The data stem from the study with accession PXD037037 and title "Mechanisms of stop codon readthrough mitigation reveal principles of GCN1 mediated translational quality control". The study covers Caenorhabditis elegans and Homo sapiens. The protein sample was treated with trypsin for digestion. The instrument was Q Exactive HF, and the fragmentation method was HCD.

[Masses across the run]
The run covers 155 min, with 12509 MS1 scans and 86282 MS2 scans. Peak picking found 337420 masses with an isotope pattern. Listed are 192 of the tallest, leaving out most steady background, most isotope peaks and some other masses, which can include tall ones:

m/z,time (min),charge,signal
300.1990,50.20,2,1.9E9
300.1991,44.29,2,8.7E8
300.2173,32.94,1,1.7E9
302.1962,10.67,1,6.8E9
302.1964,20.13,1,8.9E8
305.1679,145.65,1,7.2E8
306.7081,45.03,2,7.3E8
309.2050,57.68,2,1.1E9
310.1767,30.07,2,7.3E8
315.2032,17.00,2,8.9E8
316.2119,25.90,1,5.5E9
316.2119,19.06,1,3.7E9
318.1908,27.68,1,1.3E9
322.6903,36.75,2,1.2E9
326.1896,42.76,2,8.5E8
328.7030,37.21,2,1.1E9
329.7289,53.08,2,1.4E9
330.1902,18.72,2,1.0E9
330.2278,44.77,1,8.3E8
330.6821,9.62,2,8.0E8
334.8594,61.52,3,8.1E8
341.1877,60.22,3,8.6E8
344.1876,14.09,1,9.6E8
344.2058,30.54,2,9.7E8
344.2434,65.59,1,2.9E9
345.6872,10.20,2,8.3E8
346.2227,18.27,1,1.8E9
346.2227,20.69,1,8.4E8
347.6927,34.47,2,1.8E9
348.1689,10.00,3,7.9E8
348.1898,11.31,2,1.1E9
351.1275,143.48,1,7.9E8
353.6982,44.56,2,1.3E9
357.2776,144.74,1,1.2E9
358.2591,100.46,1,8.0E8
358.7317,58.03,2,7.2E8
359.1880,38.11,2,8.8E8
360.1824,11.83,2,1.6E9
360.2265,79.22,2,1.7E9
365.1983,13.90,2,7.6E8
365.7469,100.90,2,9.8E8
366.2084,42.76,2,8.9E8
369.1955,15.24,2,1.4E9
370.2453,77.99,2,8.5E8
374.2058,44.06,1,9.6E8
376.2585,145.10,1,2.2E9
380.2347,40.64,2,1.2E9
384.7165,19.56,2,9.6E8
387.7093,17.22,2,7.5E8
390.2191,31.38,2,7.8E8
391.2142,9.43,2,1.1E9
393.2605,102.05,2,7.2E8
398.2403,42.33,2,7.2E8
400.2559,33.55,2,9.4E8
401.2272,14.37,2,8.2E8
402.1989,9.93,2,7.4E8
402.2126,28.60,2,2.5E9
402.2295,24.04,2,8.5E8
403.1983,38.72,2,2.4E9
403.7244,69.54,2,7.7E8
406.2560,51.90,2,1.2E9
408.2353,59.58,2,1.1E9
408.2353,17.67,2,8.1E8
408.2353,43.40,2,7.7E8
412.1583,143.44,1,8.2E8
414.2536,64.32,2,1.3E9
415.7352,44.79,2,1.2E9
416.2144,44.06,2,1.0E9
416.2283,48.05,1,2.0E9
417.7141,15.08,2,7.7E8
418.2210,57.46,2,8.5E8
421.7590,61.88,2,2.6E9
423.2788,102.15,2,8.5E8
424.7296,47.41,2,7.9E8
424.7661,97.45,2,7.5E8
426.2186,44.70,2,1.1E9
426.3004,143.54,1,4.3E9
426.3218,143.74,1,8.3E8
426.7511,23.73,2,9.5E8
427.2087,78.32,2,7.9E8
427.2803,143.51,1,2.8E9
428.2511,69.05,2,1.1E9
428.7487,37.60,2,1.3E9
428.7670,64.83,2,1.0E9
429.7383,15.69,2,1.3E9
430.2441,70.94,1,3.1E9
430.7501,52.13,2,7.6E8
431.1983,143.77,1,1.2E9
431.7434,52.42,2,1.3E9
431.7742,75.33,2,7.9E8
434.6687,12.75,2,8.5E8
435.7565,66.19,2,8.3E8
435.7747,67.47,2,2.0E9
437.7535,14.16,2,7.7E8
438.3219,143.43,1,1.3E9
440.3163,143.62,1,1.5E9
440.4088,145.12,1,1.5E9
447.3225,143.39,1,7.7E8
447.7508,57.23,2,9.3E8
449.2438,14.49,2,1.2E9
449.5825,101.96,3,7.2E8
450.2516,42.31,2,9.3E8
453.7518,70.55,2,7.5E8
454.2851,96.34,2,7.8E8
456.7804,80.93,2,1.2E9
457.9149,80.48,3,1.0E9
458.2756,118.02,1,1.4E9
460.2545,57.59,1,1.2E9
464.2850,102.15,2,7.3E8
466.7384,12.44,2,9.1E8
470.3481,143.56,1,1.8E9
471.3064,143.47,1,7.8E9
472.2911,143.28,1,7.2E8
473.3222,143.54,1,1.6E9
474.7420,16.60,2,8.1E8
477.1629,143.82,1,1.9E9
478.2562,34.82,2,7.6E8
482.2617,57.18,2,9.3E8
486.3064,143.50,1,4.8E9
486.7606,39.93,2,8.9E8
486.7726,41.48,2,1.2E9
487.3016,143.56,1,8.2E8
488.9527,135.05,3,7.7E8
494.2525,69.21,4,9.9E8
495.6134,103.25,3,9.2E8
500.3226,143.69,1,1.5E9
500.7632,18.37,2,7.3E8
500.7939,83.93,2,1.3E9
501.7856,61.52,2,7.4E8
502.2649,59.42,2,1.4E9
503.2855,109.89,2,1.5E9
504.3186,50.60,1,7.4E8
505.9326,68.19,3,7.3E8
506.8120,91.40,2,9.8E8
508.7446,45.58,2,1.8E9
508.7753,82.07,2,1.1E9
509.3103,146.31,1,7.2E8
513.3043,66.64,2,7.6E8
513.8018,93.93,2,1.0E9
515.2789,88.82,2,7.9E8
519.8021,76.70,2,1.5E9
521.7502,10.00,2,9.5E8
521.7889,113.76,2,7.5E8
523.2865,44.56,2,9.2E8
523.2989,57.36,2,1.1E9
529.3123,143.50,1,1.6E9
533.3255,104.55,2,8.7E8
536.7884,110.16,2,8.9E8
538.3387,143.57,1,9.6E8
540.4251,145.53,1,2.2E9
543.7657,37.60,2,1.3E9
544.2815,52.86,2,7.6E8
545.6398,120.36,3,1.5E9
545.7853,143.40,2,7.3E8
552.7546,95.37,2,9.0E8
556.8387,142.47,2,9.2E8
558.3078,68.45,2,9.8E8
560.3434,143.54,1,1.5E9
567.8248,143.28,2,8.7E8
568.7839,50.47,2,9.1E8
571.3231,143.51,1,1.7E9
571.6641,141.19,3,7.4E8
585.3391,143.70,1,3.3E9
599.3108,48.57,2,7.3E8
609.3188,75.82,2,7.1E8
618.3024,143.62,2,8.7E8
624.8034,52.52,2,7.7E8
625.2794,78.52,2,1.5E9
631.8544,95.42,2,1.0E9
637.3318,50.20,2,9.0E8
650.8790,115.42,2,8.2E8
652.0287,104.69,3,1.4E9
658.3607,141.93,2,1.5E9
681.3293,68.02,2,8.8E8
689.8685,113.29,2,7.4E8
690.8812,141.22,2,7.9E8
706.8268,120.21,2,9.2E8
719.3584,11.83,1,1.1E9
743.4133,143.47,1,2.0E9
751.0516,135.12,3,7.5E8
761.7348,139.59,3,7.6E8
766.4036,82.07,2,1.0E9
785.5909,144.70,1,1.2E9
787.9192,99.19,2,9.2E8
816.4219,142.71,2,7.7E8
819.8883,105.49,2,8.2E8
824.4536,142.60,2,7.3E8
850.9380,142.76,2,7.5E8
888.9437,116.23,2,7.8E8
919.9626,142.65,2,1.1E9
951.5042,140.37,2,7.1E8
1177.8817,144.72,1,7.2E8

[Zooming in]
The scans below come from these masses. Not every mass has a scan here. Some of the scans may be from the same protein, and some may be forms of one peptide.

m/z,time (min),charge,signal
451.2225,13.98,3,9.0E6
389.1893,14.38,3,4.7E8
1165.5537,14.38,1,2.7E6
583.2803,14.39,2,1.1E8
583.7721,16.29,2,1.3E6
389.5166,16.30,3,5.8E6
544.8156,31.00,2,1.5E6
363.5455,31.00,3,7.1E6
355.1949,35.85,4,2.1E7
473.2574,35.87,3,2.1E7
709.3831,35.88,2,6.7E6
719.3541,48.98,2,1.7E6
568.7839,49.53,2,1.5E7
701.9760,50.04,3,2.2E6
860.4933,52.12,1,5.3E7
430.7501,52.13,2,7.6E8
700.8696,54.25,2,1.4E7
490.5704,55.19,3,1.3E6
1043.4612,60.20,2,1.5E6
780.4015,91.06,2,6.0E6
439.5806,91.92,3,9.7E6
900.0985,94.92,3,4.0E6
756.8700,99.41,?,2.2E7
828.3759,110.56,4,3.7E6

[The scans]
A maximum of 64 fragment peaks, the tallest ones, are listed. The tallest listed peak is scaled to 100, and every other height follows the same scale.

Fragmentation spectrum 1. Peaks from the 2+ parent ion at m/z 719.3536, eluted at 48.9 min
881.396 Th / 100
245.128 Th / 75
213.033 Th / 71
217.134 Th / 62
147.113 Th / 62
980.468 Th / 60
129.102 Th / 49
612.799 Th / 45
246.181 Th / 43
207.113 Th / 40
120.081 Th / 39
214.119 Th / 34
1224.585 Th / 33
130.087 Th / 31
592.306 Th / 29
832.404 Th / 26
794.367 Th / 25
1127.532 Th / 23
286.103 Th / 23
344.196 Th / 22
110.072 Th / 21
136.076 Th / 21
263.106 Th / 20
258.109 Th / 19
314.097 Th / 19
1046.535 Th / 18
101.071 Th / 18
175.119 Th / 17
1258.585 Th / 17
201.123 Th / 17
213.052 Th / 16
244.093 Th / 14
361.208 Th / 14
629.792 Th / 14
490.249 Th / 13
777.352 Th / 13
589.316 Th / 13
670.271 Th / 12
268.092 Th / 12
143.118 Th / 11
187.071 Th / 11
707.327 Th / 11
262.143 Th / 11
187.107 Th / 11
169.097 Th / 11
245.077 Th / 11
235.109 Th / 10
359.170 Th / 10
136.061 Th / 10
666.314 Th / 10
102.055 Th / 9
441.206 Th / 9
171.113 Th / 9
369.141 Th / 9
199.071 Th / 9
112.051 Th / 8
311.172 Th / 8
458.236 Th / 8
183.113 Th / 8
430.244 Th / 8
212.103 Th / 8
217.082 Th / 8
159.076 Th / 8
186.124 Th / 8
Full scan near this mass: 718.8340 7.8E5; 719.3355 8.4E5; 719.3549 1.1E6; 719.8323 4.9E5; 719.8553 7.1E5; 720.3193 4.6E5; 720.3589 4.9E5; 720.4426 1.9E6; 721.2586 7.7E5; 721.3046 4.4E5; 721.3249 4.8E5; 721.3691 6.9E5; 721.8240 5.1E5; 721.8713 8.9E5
Candidate peptides:
- VNPFVSSDSGK(+58.01)SR (70%)
- anything else (30%)
Matched peaks: y8 (881.396), y2-NH3 (245.128), y9 (980.468), y11^2 (612.799), imm(F) (120.081), b2 (214.119), y11 (1224.585), y5 (592.306), y7 (794.367), y10 (1127.532), internal PFV (344.196), y1 (175.119), y6 (707.327), internal NPF (359.170), y8^2 (441.206), b3 (311.172), b4 (458.236), y3-H2O (430.244), a2 (186.124)

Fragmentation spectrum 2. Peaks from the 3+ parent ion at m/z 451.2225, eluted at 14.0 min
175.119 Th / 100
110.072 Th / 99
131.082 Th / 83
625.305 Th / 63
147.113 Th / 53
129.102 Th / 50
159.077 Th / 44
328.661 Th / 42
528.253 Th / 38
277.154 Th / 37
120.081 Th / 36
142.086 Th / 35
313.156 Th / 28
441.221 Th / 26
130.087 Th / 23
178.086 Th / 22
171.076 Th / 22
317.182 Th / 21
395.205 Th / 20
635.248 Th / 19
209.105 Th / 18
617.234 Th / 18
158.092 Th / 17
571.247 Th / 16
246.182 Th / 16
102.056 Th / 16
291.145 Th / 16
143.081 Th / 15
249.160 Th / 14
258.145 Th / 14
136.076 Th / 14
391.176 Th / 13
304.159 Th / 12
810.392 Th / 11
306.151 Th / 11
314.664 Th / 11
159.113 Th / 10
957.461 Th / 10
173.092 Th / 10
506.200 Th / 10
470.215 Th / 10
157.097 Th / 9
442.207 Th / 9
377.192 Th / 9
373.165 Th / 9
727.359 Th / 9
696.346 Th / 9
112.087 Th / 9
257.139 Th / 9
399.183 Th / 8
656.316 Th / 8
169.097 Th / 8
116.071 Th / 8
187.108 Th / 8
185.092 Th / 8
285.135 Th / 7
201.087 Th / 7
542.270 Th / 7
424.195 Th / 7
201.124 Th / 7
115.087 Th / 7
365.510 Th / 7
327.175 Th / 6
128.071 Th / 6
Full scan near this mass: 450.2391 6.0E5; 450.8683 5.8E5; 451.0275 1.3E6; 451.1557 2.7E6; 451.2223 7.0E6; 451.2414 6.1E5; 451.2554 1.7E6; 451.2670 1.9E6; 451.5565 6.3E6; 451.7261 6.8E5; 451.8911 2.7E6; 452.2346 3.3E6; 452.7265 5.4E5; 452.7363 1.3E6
Candidate peptides:
- K(+58.01)AHFNAPSHER (70%)
- anything else (30%)
Matched peaks: y1 (175.119), imm(H) (110.072), y5 (625.305), b5^2 (328.661), y4 (528.253), imm(F) (120.081), y5^2 (313.156), y3 (441.221), b3 (395.205), internal AH (209.105), y1-NH3 (158.092), imm(E) (102.056), b2 (258.145), y2 (304.159), y7 (810.392), a1 (159.113), y8 (957.461), internal AHFN (470.215), internal PS-CO (157.097), b3-H2O (377.192), b6 (727.359), y6 (696.346), imm(R-NH3) (112.087), internal HF-CO (257.139), b5 (656.316), internal AP (169.097), internal PS (185.092), internal HF (285.135), b4 (542.270), y3-NH3 (424.195), y9^3 (365.510)

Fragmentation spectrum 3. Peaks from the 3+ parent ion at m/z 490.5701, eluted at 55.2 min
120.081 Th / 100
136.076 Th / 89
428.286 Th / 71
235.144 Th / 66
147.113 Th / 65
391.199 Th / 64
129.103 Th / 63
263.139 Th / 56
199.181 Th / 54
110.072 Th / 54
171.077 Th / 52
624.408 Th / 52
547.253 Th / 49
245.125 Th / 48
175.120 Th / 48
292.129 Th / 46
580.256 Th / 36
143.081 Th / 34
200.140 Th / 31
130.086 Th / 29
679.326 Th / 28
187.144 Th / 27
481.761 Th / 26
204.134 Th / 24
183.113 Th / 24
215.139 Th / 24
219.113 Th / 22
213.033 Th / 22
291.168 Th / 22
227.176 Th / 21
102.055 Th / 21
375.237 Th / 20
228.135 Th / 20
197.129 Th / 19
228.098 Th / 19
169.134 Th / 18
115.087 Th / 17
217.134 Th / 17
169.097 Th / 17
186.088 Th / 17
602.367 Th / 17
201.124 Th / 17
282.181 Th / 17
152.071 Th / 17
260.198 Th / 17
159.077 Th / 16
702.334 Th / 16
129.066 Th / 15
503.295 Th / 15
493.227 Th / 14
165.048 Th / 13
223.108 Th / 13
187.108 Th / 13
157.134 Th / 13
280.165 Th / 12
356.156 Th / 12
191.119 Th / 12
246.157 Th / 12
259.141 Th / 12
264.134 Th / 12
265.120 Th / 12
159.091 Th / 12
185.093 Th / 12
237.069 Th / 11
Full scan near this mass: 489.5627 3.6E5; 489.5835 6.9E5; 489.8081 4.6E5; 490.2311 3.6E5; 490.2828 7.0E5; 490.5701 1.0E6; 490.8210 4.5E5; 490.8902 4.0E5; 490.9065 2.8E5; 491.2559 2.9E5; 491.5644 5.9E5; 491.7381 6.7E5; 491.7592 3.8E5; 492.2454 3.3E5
Candidate peptides:
- M(+15.99)K(+58.01)VNPFVSSDSGK (70%)
- anything else (30%)
Matched peaks: imm(F) (120.081), y1 (147.113), y1-H2O (129.103), b4 (547.253), y6 (580.256), y1-NH3 (130.086), y7 (679.326), y2 (204.134), y3 (291.168), y5 (493.227), y2-NH3 (187.108)

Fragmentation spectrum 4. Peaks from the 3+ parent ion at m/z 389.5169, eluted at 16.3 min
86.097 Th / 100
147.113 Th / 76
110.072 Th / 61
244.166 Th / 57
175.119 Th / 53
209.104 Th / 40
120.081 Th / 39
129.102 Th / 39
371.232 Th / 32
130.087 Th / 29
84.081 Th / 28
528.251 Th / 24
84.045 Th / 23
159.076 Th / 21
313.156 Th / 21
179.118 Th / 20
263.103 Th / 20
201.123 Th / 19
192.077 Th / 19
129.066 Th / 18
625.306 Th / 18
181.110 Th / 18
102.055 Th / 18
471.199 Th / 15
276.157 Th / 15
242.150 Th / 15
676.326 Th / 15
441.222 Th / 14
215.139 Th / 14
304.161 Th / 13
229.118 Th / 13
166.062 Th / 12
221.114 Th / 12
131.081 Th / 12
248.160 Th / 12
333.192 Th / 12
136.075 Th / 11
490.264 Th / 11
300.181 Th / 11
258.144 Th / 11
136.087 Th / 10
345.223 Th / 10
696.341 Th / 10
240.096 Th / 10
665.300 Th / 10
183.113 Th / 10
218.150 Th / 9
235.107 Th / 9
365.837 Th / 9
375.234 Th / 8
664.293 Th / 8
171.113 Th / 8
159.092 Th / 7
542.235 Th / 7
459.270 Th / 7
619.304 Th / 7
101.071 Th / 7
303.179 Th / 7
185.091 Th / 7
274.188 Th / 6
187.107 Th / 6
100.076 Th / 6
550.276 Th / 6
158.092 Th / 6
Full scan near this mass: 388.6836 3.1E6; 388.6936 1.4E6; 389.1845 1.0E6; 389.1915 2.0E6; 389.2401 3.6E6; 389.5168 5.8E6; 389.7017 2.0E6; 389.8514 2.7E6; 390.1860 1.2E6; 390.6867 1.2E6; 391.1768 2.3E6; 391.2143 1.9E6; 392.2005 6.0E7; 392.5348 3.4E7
Candidate peptides:
- AHFN(+0.98)APSHER (98%)
Matched peaks: imm(H) (110.072), y1 (175.119), b2 (209.104), imm(F) (120.081), y4 (528.251), imm(E-H2O) (84.045), y5^2 (313.156), y5 (625.306), a2 (181.110), imm(E) (102.055), b4 (471.199), y3 (441.222), y2 (304.161), y3^2 (221.114), y6 (696.341), y9^3 (365.837), b5 (542.235), y1-NH3 (158.092)

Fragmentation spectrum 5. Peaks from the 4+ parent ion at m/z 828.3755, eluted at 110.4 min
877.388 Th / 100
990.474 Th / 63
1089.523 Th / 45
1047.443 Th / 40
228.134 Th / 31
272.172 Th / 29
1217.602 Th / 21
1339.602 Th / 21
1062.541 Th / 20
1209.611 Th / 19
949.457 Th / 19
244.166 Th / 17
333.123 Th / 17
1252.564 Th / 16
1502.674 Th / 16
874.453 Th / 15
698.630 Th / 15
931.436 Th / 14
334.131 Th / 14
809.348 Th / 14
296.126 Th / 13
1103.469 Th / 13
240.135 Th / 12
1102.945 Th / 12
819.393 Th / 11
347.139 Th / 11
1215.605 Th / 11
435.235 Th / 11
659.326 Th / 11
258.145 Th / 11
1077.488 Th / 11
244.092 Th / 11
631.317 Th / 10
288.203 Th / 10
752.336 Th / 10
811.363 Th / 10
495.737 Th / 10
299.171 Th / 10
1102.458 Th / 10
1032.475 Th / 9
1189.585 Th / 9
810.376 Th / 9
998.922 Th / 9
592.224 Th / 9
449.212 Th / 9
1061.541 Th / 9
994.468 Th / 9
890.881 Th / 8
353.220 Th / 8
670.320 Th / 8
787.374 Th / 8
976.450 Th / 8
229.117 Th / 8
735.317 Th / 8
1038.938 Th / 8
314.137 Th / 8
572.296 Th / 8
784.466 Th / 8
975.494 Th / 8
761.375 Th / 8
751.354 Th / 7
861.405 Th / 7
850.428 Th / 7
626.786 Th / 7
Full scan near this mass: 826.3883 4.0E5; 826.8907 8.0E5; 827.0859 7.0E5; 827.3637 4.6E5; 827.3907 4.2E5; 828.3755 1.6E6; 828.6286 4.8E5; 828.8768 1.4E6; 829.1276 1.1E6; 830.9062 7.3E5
Candidate peptides:
- VRPYDMDIVQPSEYDYSYGTGSQSHYPR (99%)
Matched peaks: b7 (877.388), b8 (990.474), b9 (1089.523), y18^2 (1047.443), internal VQ (228.134), y2 (272.172), b10 (1217.602), y12 (1339.602), y11 (1252.564), y13 (1502.674), y18^3 (698.630), y8 (931.436), y14^2 (809.348), internal PSE-H2O (296.126), y19-NH3^2 (1102.945), y3 (435.235), y5 (659.326), b5 (631.317), b8^2 (495.737), y19-H2O^2 (1102.458), y9 (1032.475), y17^2 (998.922), internal PSEYD (592.224), a9 (1061.541), y15^2 (890.881), y6 (787.374), internal DI (229.117), y18-NH3^2 (1038.938), internal PSE (314.137), y4 (572.296), y11^2 (626.786)

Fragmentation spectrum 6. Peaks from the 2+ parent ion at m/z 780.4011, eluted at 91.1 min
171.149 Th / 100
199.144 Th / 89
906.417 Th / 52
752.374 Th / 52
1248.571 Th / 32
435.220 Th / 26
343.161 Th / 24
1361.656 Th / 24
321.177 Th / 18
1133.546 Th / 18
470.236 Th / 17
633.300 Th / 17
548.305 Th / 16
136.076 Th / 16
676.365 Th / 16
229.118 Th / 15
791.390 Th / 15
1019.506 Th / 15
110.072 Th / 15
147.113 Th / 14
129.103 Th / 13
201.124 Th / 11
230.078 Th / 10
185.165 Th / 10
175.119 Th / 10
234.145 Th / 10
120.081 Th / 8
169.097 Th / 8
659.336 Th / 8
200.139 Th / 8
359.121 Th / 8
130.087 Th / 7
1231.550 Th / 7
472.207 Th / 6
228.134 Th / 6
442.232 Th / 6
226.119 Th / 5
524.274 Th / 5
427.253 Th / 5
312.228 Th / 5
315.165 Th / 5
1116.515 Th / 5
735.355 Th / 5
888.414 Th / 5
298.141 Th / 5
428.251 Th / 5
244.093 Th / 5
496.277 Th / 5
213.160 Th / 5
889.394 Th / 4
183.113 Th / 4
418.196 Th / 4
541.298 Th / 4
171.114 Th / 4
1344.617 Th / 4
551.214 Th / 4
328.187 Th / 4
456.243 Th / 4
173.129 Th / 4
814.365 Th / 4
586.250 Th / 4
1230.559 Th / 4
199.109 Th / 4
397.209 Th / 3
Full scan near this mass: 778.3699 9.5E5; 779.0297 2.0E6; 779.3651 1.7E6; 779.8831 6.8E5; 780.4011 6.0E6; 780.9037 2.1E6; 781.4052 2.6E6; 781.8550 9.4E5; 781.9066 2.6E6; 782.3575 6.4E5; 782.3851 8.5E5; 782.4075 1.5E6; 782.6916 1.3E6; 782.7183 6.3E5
Candidate peptides:
- VVIDNIDDQLNSSK (99%)
Matched peaks: a2 (171.149), b2 (199.144), y8 (906.417), y11 (1248.571), y4 (435.220), internal IDN (343.161), y12 (1361.656), y3 (321.177), y10 (1133.546), y5 (548.305), y6 (676.365), internal ID (229.118), y7 (791.390), y9 (1019.506), y1 (147.113), y1-H2O (129.103), internal ID-CO (201.124), internal DN (230.078), internal VI-CO (185.165), y2 (234.145), y6-NH3 (659.336), internal NI-CO (200.139), internal DDQ (359.121), y1-NH3 (130.087), y11-NH3 (1231.550), internal IDDQ (472.207), internal NI (228.134), internal VIDN (442.232), b5-NH3 (524.274), b4 (427.253), b3 (312.228), internal LNS (315.165), y10-NH3 (1116.515), y8-H2O (888.414), internal DQ (244.093), internal VI (213.160), y8-NH3 (889.394), y4-NH3 (418.196), b5 (541.298), y12-NH3 (1344.617), internal VID (328.187), internal IDNI (456.243), y11-H2O (1230.559)

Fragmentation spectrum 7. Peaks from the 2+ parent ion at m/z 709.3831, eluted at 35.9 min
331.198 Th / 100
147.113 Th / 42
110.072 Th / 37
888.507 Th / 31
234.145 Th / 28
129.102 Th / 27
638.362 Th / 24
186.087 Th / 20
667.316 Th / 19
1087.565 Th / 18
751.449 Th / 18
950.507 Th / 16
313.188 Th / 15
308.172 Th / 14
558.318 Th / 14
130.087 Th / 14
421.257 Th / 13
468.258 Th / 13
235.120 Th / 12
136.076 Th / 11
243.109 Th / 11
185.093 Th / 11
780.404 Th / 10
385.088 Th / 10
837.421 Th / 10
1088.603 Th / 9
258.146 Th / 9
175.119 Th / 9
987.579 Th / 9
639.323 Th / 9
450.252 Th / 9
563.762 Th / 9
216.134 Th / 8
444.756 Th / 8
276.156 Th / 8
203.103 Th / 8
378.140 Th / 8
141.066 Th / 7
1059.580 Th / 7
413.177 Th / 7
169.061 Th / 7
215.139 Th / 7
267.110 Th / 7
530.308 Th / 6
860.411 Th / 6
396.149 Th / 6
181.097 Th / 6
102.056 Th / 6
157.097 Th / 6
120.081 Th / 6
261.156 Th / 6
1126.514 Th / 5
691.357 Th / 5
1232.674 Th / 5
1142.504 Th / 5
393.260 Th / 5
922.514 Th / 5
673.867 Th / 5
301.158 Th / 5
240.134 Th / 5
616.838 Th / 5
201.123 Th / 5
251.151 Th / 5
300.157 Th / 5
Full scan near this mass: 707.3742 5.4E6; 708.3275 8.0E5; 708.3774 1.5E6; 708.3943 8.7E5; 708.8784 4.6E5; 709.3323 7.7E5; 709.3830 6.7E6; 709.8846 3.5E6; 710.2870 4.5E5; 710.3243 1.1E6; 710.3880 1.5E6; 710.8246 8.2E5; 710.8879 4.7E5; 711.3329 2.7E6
Candidate peptides:
- ANGSTVHIGIHPSK (99%)
Matched peaks: y3 (331.198), y1 (147.113), imm(H) (110.072), y8 (888.507), y2 (234.145), y1-H2O (129.102), y6 (638.362), b2 (186.087), b7 (667.316), b11 (1087.565), y7 (751.449), b10 (950.507), y3-H2O (313.188), internal HIG (308.172), y1-NH3 (130.087), internal HIGI (421.257), y4 (468.258), internal HP (235.120), b3 (243.109), internal PS (185.093), b8 (780.404), b9 (837.421), y9 (987.579), a7 (639.323), y2-H2O (216.134), y8^2 (444.756), b5-H2O (413.177), b2-NH3 (169.061), internal PS-CO (157.097), y12 (1232.674), a10 (922.514), y13^2 (673.867), y12^2 (616.838), internal TV (201.123), internal HI (251.151)

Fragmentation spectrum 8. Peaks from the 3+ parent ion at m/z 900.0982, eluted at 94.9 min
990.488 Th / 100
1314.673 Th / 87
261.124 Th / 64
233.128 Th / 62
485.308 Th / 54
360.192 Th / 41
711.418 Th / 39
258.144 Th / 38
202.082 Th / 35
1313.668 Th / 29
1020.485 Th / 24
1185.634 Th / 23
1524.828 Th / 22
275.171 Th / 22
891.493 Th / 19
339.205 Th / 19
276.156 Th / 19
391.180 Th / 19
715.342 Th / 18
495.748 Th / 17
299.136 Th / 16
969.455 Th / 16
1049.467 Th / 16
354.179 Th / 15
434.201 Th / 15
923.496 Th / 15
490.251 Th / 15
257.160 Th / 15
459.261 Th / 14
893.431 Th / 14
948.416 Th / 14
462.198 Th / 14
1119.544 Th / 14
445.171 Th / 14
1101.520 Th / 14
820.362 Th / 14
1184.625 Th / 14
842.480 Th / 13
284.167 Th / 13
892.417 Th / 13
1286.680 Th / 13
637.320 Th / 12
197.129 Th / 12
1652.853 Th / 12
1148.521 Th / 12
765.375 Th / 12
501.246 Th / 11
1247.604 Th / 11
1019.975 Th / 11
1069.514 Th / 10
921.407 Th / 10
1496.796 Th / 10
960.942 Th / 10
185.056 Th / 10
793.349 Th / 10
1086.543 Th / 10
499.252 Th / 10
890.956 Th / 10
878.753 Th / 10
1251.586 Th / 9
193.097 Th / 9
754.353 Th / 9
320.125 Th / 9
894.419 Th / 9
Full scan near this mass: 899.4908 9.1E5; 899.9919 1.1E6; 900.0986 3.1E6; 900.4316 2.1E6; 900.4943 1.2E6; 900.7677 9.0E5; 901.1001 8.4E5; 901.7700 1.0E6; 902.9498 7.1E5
Candidate peptides:
- SNPYVVTPNHEDVQQPGAQFVDEK (99%)
Matched peaks: y9 (990.488), internal PYV (360.192), y2-H2O (258.144), b2 (202.082), y18^2 iso1 (1020.485), y2 (276.156), y3 (391.180), y9^2 (495.748), b3 (299.136), y17^2 (969.455), internal QQP (354.179), a4 (434.201), y4 (490.251), internal PYVV (459.261), y8 (893.431), b4 (462.198), b4-NH3 (445.171), y10-NH3 (1101.520), y5 (637.320), y6 (765.375), internal PGAQF (501.246), y18^2 (1019.975), y19^2 (1069.514), y17-NH3^2 (960.942), b2-NH3 (185.056), parent-NH3^3 (894.419)

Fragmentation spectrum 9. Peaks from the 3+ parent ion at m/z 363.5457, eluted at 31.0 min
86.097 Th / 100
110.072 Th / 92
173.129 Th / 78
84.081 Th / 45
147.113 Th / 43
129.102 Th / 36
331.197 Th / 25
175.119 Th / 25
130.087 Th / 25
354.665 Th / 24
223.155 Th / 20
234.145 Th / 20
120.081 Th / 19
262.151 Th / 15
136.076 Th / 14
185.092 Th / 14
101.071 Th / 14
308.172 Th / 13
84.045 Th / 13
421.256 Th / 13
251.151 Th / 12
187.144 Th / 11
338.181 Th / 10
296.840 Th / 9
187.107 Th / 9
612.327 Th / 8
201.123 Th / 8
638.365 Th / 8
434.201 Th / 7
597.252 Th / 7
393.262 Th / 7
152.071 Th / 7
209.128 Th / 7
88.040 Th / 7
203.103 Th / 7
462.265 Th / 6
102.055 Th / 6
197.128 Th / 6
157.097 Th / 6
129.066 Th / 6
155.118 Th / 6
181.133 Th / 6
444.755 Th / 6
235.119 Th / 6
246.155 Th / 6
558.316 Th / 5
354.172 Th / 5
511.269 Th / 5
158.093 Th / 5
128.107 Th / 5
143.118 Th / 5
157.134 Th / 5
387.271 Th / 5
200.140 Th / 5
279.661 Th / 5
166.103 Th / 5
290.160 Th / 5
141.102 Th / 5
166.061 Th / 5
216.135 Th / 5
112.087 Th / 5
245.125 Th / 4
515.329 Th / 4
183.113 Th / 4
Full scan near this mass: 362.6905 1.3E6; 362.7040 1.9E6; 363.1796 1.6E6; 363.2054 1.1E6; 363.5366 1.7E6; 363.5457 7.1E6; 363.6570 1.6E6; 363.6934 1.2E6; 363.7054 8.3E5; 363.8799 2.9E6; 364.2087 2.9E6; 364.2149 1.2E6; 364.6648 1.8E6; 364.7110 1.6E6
Relative to scan 7, this peptide measures about 329.14 Da lighter. Recurring here: that scan's y1, y2, y3, y6 and y8^2. Shifted by that mass: scan 7's b7 to 338.181 (b3 here).
Candidate peptides:
- TVHIGIHPSK (99%)
Matched peaks: imm(L/I) (86.097), imm(H) (110.072), a2 (173.129), imm(K-NH3) (84.081), y1 (147.113), y1-H2O (129.102), y3 (331.197), y1-NH3 (130.087), internal HI-CO (223.155), y2 (234.145), internal PS (185.092), internal HIG (308.172), internal HIGI (421.256), internal HI (251.151), b3 (338.181), y8^3 (296.840), b2 (201.123), y6 (638.365), y3-H2O^2 (157.097), y8^2 (444.755), internal HP (235.119), y3^2 (166.103), y2-H2O (216.135), b2-H2O (183.113)

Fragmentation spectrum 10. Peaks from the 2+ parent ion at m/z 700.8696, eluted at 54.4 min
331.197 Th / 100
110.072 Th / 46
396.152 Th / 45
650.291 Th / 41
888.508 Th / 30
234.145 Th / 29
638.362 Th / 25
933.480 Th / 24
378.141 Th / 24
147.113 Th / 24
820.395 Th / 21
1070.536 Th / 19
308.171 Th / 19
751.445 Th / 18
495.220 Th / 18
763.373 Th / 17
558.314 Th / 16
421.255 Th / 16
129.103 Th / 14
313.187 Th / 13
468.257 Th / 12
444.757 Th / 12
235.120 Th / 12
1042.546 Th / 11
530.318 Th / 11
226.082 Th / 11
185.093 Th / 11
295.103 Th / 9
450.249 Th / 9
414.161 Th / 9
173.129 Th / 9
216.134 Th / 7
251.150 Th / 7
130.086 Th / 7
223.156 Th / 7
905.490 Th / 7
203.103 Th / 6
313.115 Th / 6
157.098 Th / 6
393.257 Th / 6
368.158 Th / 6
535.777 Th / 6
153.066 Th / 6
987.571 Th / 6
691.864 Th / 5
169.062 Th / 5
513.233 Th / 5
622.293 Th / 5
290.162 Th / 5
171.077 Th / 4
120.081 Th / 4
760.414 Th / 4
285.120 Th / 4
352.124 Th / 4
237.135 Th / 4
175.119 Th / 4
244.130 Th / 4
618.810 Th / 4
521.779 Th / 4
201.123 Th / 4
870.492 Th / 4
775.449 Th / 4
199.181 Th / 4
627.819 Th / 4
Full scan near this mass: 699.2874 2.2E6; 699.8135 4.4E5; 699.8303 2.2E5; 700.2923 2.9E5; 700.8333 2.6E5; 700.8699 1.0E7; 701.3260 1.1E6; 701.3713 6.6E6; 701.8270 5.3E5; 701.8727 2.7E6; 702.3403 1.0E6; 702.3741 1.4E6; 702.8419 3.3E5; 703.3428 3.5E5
Compared with scan 7, the neutral mass is about 17.03 Da lighter. Shared peaks include scan 7's y2, y3, y4, y6, y7, y8, y8^2 and y9. Shifted by that mass: scan 7's b2 to 169.062, b3 to 226.082, b7 to 650.291, b8 to 763.373, b9 to 820.395.
Candidate peptides:
- AN(-17.03)GSTVHIGIHPSK (75%)
- anything else (25%)
Matched peaks: y3 (331.197), imm(H) (110.072), b5-H2O (396.152), b7 (650.291), y8 (888.508), y2 (234.145), y6 (638.362), b10 (933.480), y1 (147.113), b9 (820.395), b11 (1070.536), internal HIG (308.171), y7 (751.445), b6-H2O (495.220), b8 (763.373), internal HIGI (421.255), y1-H2O (129.103), y3-H2O (313.187), y4 (468.257), y8^2 (444.757), internal HP (235.120), a11 (1042.546), b3 (226.082), internal PS (185.093), b4-H2O (295.103), y4-H2O (450.249), b5 (414.161), internal TV-CO (173.129), y2-H2O (216.134), internal HI (251.150), y1-NH3 (130.086), internal HI-CO (223.156), a10 (905.490), b4 (313.115), internal PS-CO (157.098), b11^2 (535.777), y9 (987.571), parent-H2O^2 (691.864), b2 (169.062), b6 (513.233), a7 (622.293), a4 (285.120), internal VH (237.135), b13-H2O^2 (618.810), internal TV (201.123), y8-H2O (870.492), b13^2 (627.819)

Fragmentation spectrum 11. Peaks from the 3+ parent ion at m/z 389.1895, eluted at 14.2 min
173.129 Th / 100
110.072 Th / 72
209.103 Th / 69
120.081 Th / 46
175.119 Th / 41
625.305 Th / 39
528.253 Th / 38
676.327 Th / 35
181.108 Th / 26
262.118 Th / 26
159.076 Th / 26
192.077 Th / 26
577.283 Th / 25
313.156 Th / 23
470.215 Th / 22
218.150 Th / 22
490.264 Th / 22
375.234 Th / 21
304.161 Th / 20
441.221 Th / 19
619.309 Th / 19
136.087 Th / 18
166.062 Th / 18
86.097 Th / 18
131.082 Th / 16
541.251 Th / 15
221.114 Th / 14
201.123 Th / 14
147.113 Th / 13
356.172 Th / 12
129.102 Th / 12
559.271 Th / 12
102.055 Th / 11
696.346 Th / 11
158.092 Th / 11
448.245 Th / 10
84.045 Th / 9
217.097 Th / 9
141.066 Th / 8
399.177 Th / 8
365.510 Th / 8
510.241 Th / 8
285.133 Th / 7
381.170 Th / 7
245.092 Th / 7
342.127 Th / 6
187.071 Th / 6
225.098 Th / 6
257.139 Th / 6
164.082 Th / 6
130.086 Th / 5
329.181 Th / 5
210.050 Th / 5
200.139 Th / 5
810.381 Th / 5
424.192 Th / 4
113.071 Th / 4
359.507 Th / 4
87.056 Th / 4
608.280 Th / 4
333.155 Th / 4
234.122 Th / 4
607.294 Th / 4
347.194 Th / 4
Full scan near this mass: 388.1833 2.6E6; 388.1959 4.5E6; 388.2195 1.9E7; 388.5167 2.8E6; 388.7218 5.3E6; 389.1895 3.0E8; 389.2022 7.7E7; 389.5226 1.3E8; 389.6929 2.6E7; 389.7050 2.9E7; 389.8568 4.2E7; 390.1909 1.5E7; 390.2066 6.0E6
Compared with scan 4, the neutral mass is about 0.98 Da lighter. The peaks in common include scan 4's y1, y2, y3, y3^2, y4, y5, y5^2 and y6. Moved by the same mass, divided by the ion's charge: that scan's b4 to 470.215, b5 to 541.251, y9^3 to 365.510.
Candidate peptides:
- AHFNAPSHER (99%)
Matched peaks: imm(H) (110.072), b2 (209.103), imm(F) (120.081), y1 (175.119), y5 (625.305), y4 (528.253), a2 (181.108), internal FN (262.118), y5^2 (313.156), b4 (470.215), y2 (304.161), y3 (441.221), b5 (541.251), y3^2 (221.114), b3 (356.172), imm(E) (102.055), y6 (696.346), y1-NH3 (158.092), imm(E-H2O) (84.045), internal HFN (399.177), y9^3 (365.510), y4-H2O (510.241), internal HF (285.133), internal SH (225.098), internal HF-CO (257.139), y7 (810.381), y3-NH3 (424.192), imm(N) (87.056), y5-NH3 (608.280), internal FNA (333.155), internal FN-CO (234.122), y5-H2O (607.294)

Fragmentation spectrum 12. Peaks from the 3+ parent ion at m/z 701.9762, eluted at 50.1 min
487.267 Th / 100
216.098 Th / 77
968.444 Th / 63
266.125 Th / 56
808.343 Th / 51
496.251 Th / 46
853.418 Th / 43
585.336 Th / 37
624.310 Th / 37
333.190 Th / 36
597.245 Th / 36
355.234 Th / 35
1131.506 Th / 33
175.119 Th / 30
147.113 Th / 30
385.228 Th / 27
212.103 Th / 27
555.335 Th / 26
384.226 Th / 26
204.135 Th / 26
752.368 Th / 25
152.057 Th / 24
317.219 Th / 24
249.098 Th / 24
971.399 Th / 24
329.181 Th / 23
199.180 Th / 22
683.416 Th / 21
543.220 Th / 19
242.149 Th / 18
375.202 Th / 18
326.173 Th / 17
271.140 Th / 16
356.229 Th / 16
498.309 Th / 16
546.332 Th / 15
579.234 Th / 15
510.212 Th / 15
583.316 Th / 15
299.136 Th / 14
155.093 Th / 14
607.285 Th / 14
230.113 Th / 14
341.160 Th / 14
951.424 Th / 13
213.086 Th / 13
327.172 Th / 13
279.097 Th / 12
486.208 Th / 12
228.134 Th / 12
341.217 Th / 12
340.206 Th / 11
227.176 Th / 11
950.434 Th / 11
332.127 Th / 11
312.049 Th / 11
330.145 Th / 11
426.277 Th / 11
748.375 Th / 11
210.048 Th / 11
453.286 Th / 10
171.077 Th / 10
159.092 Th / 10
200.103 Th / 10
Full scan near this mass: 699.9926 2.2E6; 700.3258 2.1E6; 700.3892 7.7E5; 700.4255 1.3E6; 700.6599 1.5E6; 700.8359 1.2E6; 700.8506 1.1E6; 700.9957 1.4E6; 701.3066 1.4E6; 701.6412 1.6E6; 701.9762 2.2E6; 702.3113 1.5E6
Candidate peptides:
- HQPM(+15.99)SPNYYDTQQYGTR picked at isotope +2 (70%)
- HQP(+15.99)MSPNYYDTQQYGTR picked at isotope +2 (30%)
Matched peaks, taking the likeliest candidate: y8 (968.444), b2 (266.125), b7 (808.343), y4 (496.251), y7 (853.418), y5 (624.310), y3 (333.190), b5 (597.245), y9 (1131.506), y1 (175.119), y6 (752.368), b2-NH3 (249.098), b8 (971.399), internal PM(+15.99)SPN (543.220), b5-H2O (579.234), b4 (510.212), internal SPN (299.136), y5-NH3 (607.285), y8-NH3 (951.424), b8^2 (486.208), y8-H2O (950.434), internal PM(+15.99)S (332.127)

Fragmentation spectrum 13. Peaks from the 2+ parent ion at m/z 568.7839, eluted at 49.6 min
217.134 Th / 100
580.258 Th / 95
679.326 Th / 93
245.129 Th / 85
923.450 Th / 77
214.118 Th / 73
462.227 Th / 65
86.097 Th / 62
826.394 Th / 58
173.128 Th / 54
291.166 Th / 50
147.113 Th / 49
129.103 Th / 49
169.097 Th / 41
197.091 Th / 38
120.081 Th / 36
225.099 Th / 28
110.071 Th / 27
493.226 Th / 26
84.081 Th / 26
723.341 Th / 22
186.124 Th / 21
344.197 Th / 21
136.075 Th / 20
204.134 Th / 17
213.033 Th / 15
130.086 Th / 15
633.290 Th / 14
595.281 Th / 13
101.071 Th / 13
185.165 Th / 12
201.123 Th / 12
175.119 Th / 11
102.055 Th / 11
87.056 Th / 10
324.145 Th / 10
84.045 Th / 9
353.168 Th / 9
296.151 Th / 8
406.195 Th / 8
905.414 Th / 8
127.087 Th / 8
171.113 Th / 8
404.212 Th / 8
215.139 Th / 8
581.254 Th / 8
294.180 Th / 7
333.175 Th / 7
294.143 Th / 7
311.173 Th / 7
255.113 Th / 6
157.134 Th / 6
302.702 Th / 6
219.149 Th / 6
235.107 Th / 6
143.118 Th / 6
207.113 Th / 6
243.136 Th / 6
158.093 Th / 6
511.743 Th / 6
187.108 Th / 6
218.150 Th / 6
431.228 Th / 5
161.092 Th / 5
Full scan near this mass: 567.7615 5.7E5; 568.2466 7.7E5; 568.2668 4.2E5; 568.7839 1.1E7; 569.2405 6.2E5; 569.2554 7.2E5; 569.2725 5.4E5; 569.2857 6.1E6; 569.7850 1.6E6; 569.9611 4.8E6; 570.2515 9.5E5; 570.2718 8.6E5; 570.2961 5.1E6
Candidate peptides:
- VNPFVSSDSGK (99%)
Matched peaks: internal PF-CO (217.134), y6 (580.258), y7 (679.326), internal PF (245.129), y9 (923.450), b2 (214.118), y9^2 (462.227), y8 (826.394), y3 (291.166), y1 (147.113), y1-H2O (129.103), b2-NH3 (197.091), imm(F) (120.081), y5 (493.226), imm(K-NH3) (84.081), a2 (186.124), internal PFV (344.197), y2 (204.134), y1-NH3 (130.086), internal PFVSSD (633.290), imm(N) (87.056), y4 (406.195), b3-NH3 (294.143), b3 (311.173), y2-NH3 (187.108), internal PFVS (431.228)

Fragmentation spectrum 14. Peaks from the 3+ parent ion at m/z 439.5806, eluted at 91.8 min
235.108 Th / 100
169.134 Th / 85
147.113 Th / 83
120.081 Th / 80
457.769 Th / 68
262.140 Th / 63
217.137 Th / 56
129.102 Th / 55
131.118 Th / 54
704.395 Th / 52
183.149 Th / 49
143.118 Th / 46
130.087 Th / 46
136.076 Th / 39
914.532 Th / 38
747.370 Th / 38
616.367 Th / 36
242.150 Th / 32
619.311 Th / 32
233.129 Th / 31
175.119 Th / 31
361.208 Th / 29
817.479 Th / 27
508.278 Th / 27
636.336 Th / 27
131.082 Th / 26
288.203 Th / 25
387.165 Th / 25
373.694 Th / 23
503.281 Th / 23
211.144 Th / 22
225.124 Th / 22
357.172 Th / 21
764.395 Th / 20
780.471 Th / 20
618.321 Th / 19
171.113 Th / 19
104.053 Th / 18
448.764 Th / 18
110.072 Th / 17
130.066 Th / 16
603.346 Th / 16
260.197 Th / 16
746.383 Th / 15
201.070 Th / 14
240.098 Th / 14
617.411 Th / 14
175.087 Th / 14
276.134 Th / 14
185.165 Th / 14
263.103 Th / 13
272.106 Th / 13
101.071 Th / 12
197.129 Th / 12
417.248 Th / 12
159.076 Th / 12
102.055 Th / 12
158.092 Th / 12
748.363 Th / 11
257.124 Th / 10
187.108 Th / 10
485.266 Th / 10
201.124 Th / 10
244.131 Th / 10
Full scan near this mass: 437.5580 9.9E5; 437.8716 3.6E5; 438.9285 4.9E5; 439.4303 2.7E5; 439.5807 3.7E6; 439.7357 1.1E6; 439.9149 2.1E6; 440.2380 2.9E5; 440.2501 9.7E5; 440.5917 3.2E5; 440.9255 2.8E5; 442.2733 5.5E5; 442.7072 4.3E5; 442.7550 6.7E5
Candidate peptides:
- IMSAPLTK(+58.01)ELR (75%)
- anything else (25%)
Matched peaks: y7^2 (457.769), a2 (217.137), y5 (704.395), y7 (914.532), y1 (175.119), y6 (817.479), y2 (288.203), imm(M) (104.053), y7-H2O^2 (448.764), y4 (603.346), y3 (417.248), imm(E) (102.055), y1-NH3 (158.092)

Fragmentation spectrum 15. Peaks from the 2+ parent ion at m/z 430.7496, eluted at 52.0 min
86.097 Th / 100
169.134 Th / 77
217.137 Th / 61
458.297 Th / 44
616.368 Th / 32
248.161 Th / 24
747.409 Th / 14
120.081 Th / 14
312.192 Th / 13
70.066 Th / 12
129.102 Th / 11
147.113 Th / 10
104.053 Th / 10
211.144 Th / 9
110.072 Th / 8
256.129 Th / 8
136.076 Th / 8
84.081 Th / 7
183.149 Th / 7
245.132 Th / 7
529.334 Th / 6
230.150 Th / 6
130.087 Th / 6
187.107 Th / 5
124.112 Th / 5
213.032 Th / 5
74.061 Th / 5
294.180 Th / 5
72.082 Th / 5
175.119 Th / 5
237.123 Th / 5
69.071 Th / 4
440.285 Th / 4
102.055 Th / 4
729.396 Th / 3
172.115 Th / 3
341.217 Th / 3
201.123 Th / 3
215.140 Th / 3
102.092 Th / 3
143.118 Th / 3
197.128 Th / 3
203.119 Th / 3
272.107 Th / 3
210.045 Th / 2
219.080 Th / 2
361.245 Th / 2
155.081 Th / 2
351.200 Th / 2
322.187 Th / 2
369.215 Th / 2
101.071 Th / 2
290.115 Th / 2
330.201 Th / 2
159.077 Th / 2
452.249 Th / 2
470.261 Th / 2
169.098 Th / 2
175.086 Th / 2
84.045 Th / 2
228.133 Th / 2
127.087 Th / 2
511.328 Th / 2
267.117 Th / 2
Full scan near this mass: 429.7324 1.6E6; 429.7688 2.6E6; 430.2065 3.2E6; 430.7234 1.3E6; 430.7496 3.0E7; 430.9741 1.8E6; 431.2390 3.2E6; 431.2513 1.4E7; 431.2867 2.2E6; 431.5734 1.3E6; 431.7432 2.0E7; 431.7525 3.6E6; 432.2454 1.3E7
Candidate peptides:
- IMSAPLTK (99%)
Matched peaks: imm(L/I) (86.097), a2 (217.137), y4 (458.297), y6 (616.368), y2 (248.161), y7 (747.409), internal PLT (312.192), imm(P) (70.066), y1-H2O (129.102), y1 (147.113), imm(M) (104.053), internal PL (211.144), internal SAP (256.129), imm(K-NH3) (84.081), internal PL-CO (183.149), b2 (245.132), y5 (529.334), y2-H2O (230.150), y1-NH3 (130.087), imm(T) (74.061), internal PLT-H2O (294.180), y4-H2O (440.285), y7-H2O (729.396), internal LT (215.140), internal LT-H2O (197.128), internal MSA-H2O (272.107), internal MS (219.080), y3 (361.245), internal SAPL (369.215), internal MSA (290.115), internal SA (159.077), internal AP (169.098), y5-H2O (511.328)

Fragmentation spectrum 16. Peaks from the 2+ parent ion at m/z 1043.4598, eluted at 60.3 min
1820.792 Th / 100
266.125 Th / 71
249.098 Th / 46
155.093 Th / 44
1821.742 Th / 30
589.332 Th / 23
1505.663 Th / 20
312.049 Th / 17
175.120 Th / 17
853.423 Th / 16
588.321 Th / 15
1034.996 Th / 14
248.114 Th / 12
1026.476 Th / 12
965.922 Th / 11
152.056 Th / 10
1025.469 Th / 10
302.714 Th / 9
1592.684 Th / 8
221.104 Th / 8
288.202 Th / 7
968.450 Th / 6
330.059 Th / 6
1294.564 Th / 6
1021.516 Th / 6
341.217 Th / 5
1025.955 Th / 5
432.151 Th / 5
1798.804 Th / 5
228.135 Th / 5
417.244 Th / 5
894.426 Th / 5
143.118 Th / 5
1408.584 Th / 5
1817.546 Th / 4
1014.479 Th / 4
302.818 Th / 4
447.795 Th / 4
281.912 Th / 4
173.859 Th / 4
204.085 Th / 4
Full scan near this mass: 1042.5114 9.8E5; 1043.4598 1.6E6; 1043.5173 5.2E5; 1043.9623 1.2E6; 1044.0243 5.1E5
Candidate peptides:
- HQPMSPNYYDTQQYGTR (90%)
Matched peaks: y15 (1820.792), b2 (266.125), b2-NH3 (249.098), y12 (1505.663), y1 (175.120), y7 (853.423), b2-H2O (248.114), y16-H2O^2 (965.922), y13 (1592.684), y8 (968.450), y10 (1294.564)

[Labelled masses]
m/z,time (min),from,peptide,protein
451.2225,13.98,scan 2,K(+58.01)AHFNAPSHER (uncertain),"rpl-26, if the peptide is right"
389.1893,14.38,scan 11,AHFNAPSHER,rpl-26
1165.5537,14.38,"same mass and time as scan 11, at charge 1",AHFNAPSHER,rpl-26
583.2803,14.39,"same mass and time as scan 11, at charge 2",AHFNAPSHER,rpl-26
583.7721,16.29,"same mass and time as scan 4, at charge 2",AHFN(+0.98)APSHER,rpl-26
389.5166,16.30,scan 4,AHFN(+0.98)APSHER,rpl-26
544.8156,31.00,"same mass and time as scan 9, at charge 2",TVHIGIHPSK,rpl-26
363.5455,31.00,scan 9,TVHIGIHPSK,rpl-26
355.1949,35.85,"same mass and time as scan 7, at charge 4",ANGSTVHIGIHPSK,rpl-26
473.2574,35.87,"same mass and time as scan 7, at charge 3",ANGSTVHIGIHPSK,rpl-26
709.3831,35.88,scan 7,ANGSTVHIGIHPSK,rpl-26
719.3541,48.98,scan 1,VNPFVSSDSGK(+58.01)SR (uncertain),"rpl-26, if the peptide is right"
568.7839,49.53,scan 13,VNPFVSSDSGK,rpl-26
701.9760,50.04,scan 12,HQPM(+15.99)SPNYYDTQQYGTR picked at isotope +2 (site uncertain),Protein tweety homolog (Q21574)
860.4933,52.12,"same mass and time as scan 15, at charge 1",IMSAPLTK,rpl-26
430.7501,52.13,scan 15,IMSAPLTK,rpl-26
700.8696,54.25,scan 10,AN(-17.03)GSTVHIGIHPSK (uncertain),"rpl-26, if the peptide is right"
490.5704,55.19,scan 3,M(+15.99)K(+58.01)VNPFVSSDSGK (uncertain),"rpl-26, if the peptide is right"
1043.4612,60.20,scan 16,HQPMSPNYYDTQQYGTR,Protein tweety homolog (Q21574)
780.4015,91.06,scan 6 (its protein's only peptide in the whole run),VVIDNIDDQLNSSK,grl-7 (rests on one peptide)
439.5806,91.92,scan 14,IMSAPLTK(+58.01)ELR (uncertain),"rpl-26, if the peptide is right"
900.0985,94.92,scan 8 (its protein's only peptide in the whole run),SNPYVVTPNHEDVQQPGAQFVDEK,mtm-1 (rests on one peptide)
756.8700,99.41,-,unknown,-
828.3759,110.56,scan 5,VRPYDMDIVQPSEYDYSYGTGSQSHYPR,Protein tweety homolog (Q21574)

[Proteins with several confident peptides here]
- Scans 4, 7, 9, 11, 13 and 15: 5 peptides of Large ribosomal subunit protein uL24 (rpl-26, Q19869). These scans cover residues 3-13, 17-26, 29-36 and 89-102 of its 142 residues. Scans 1, 2, 3, 10 and 14 may belong here too.
- Scans 5, 12 and 16: 2 peptides of Protein tweety homolog (CELE_M28.8, Q21574). These scans cover residues 754-781 and 790-806 of its 831 residues.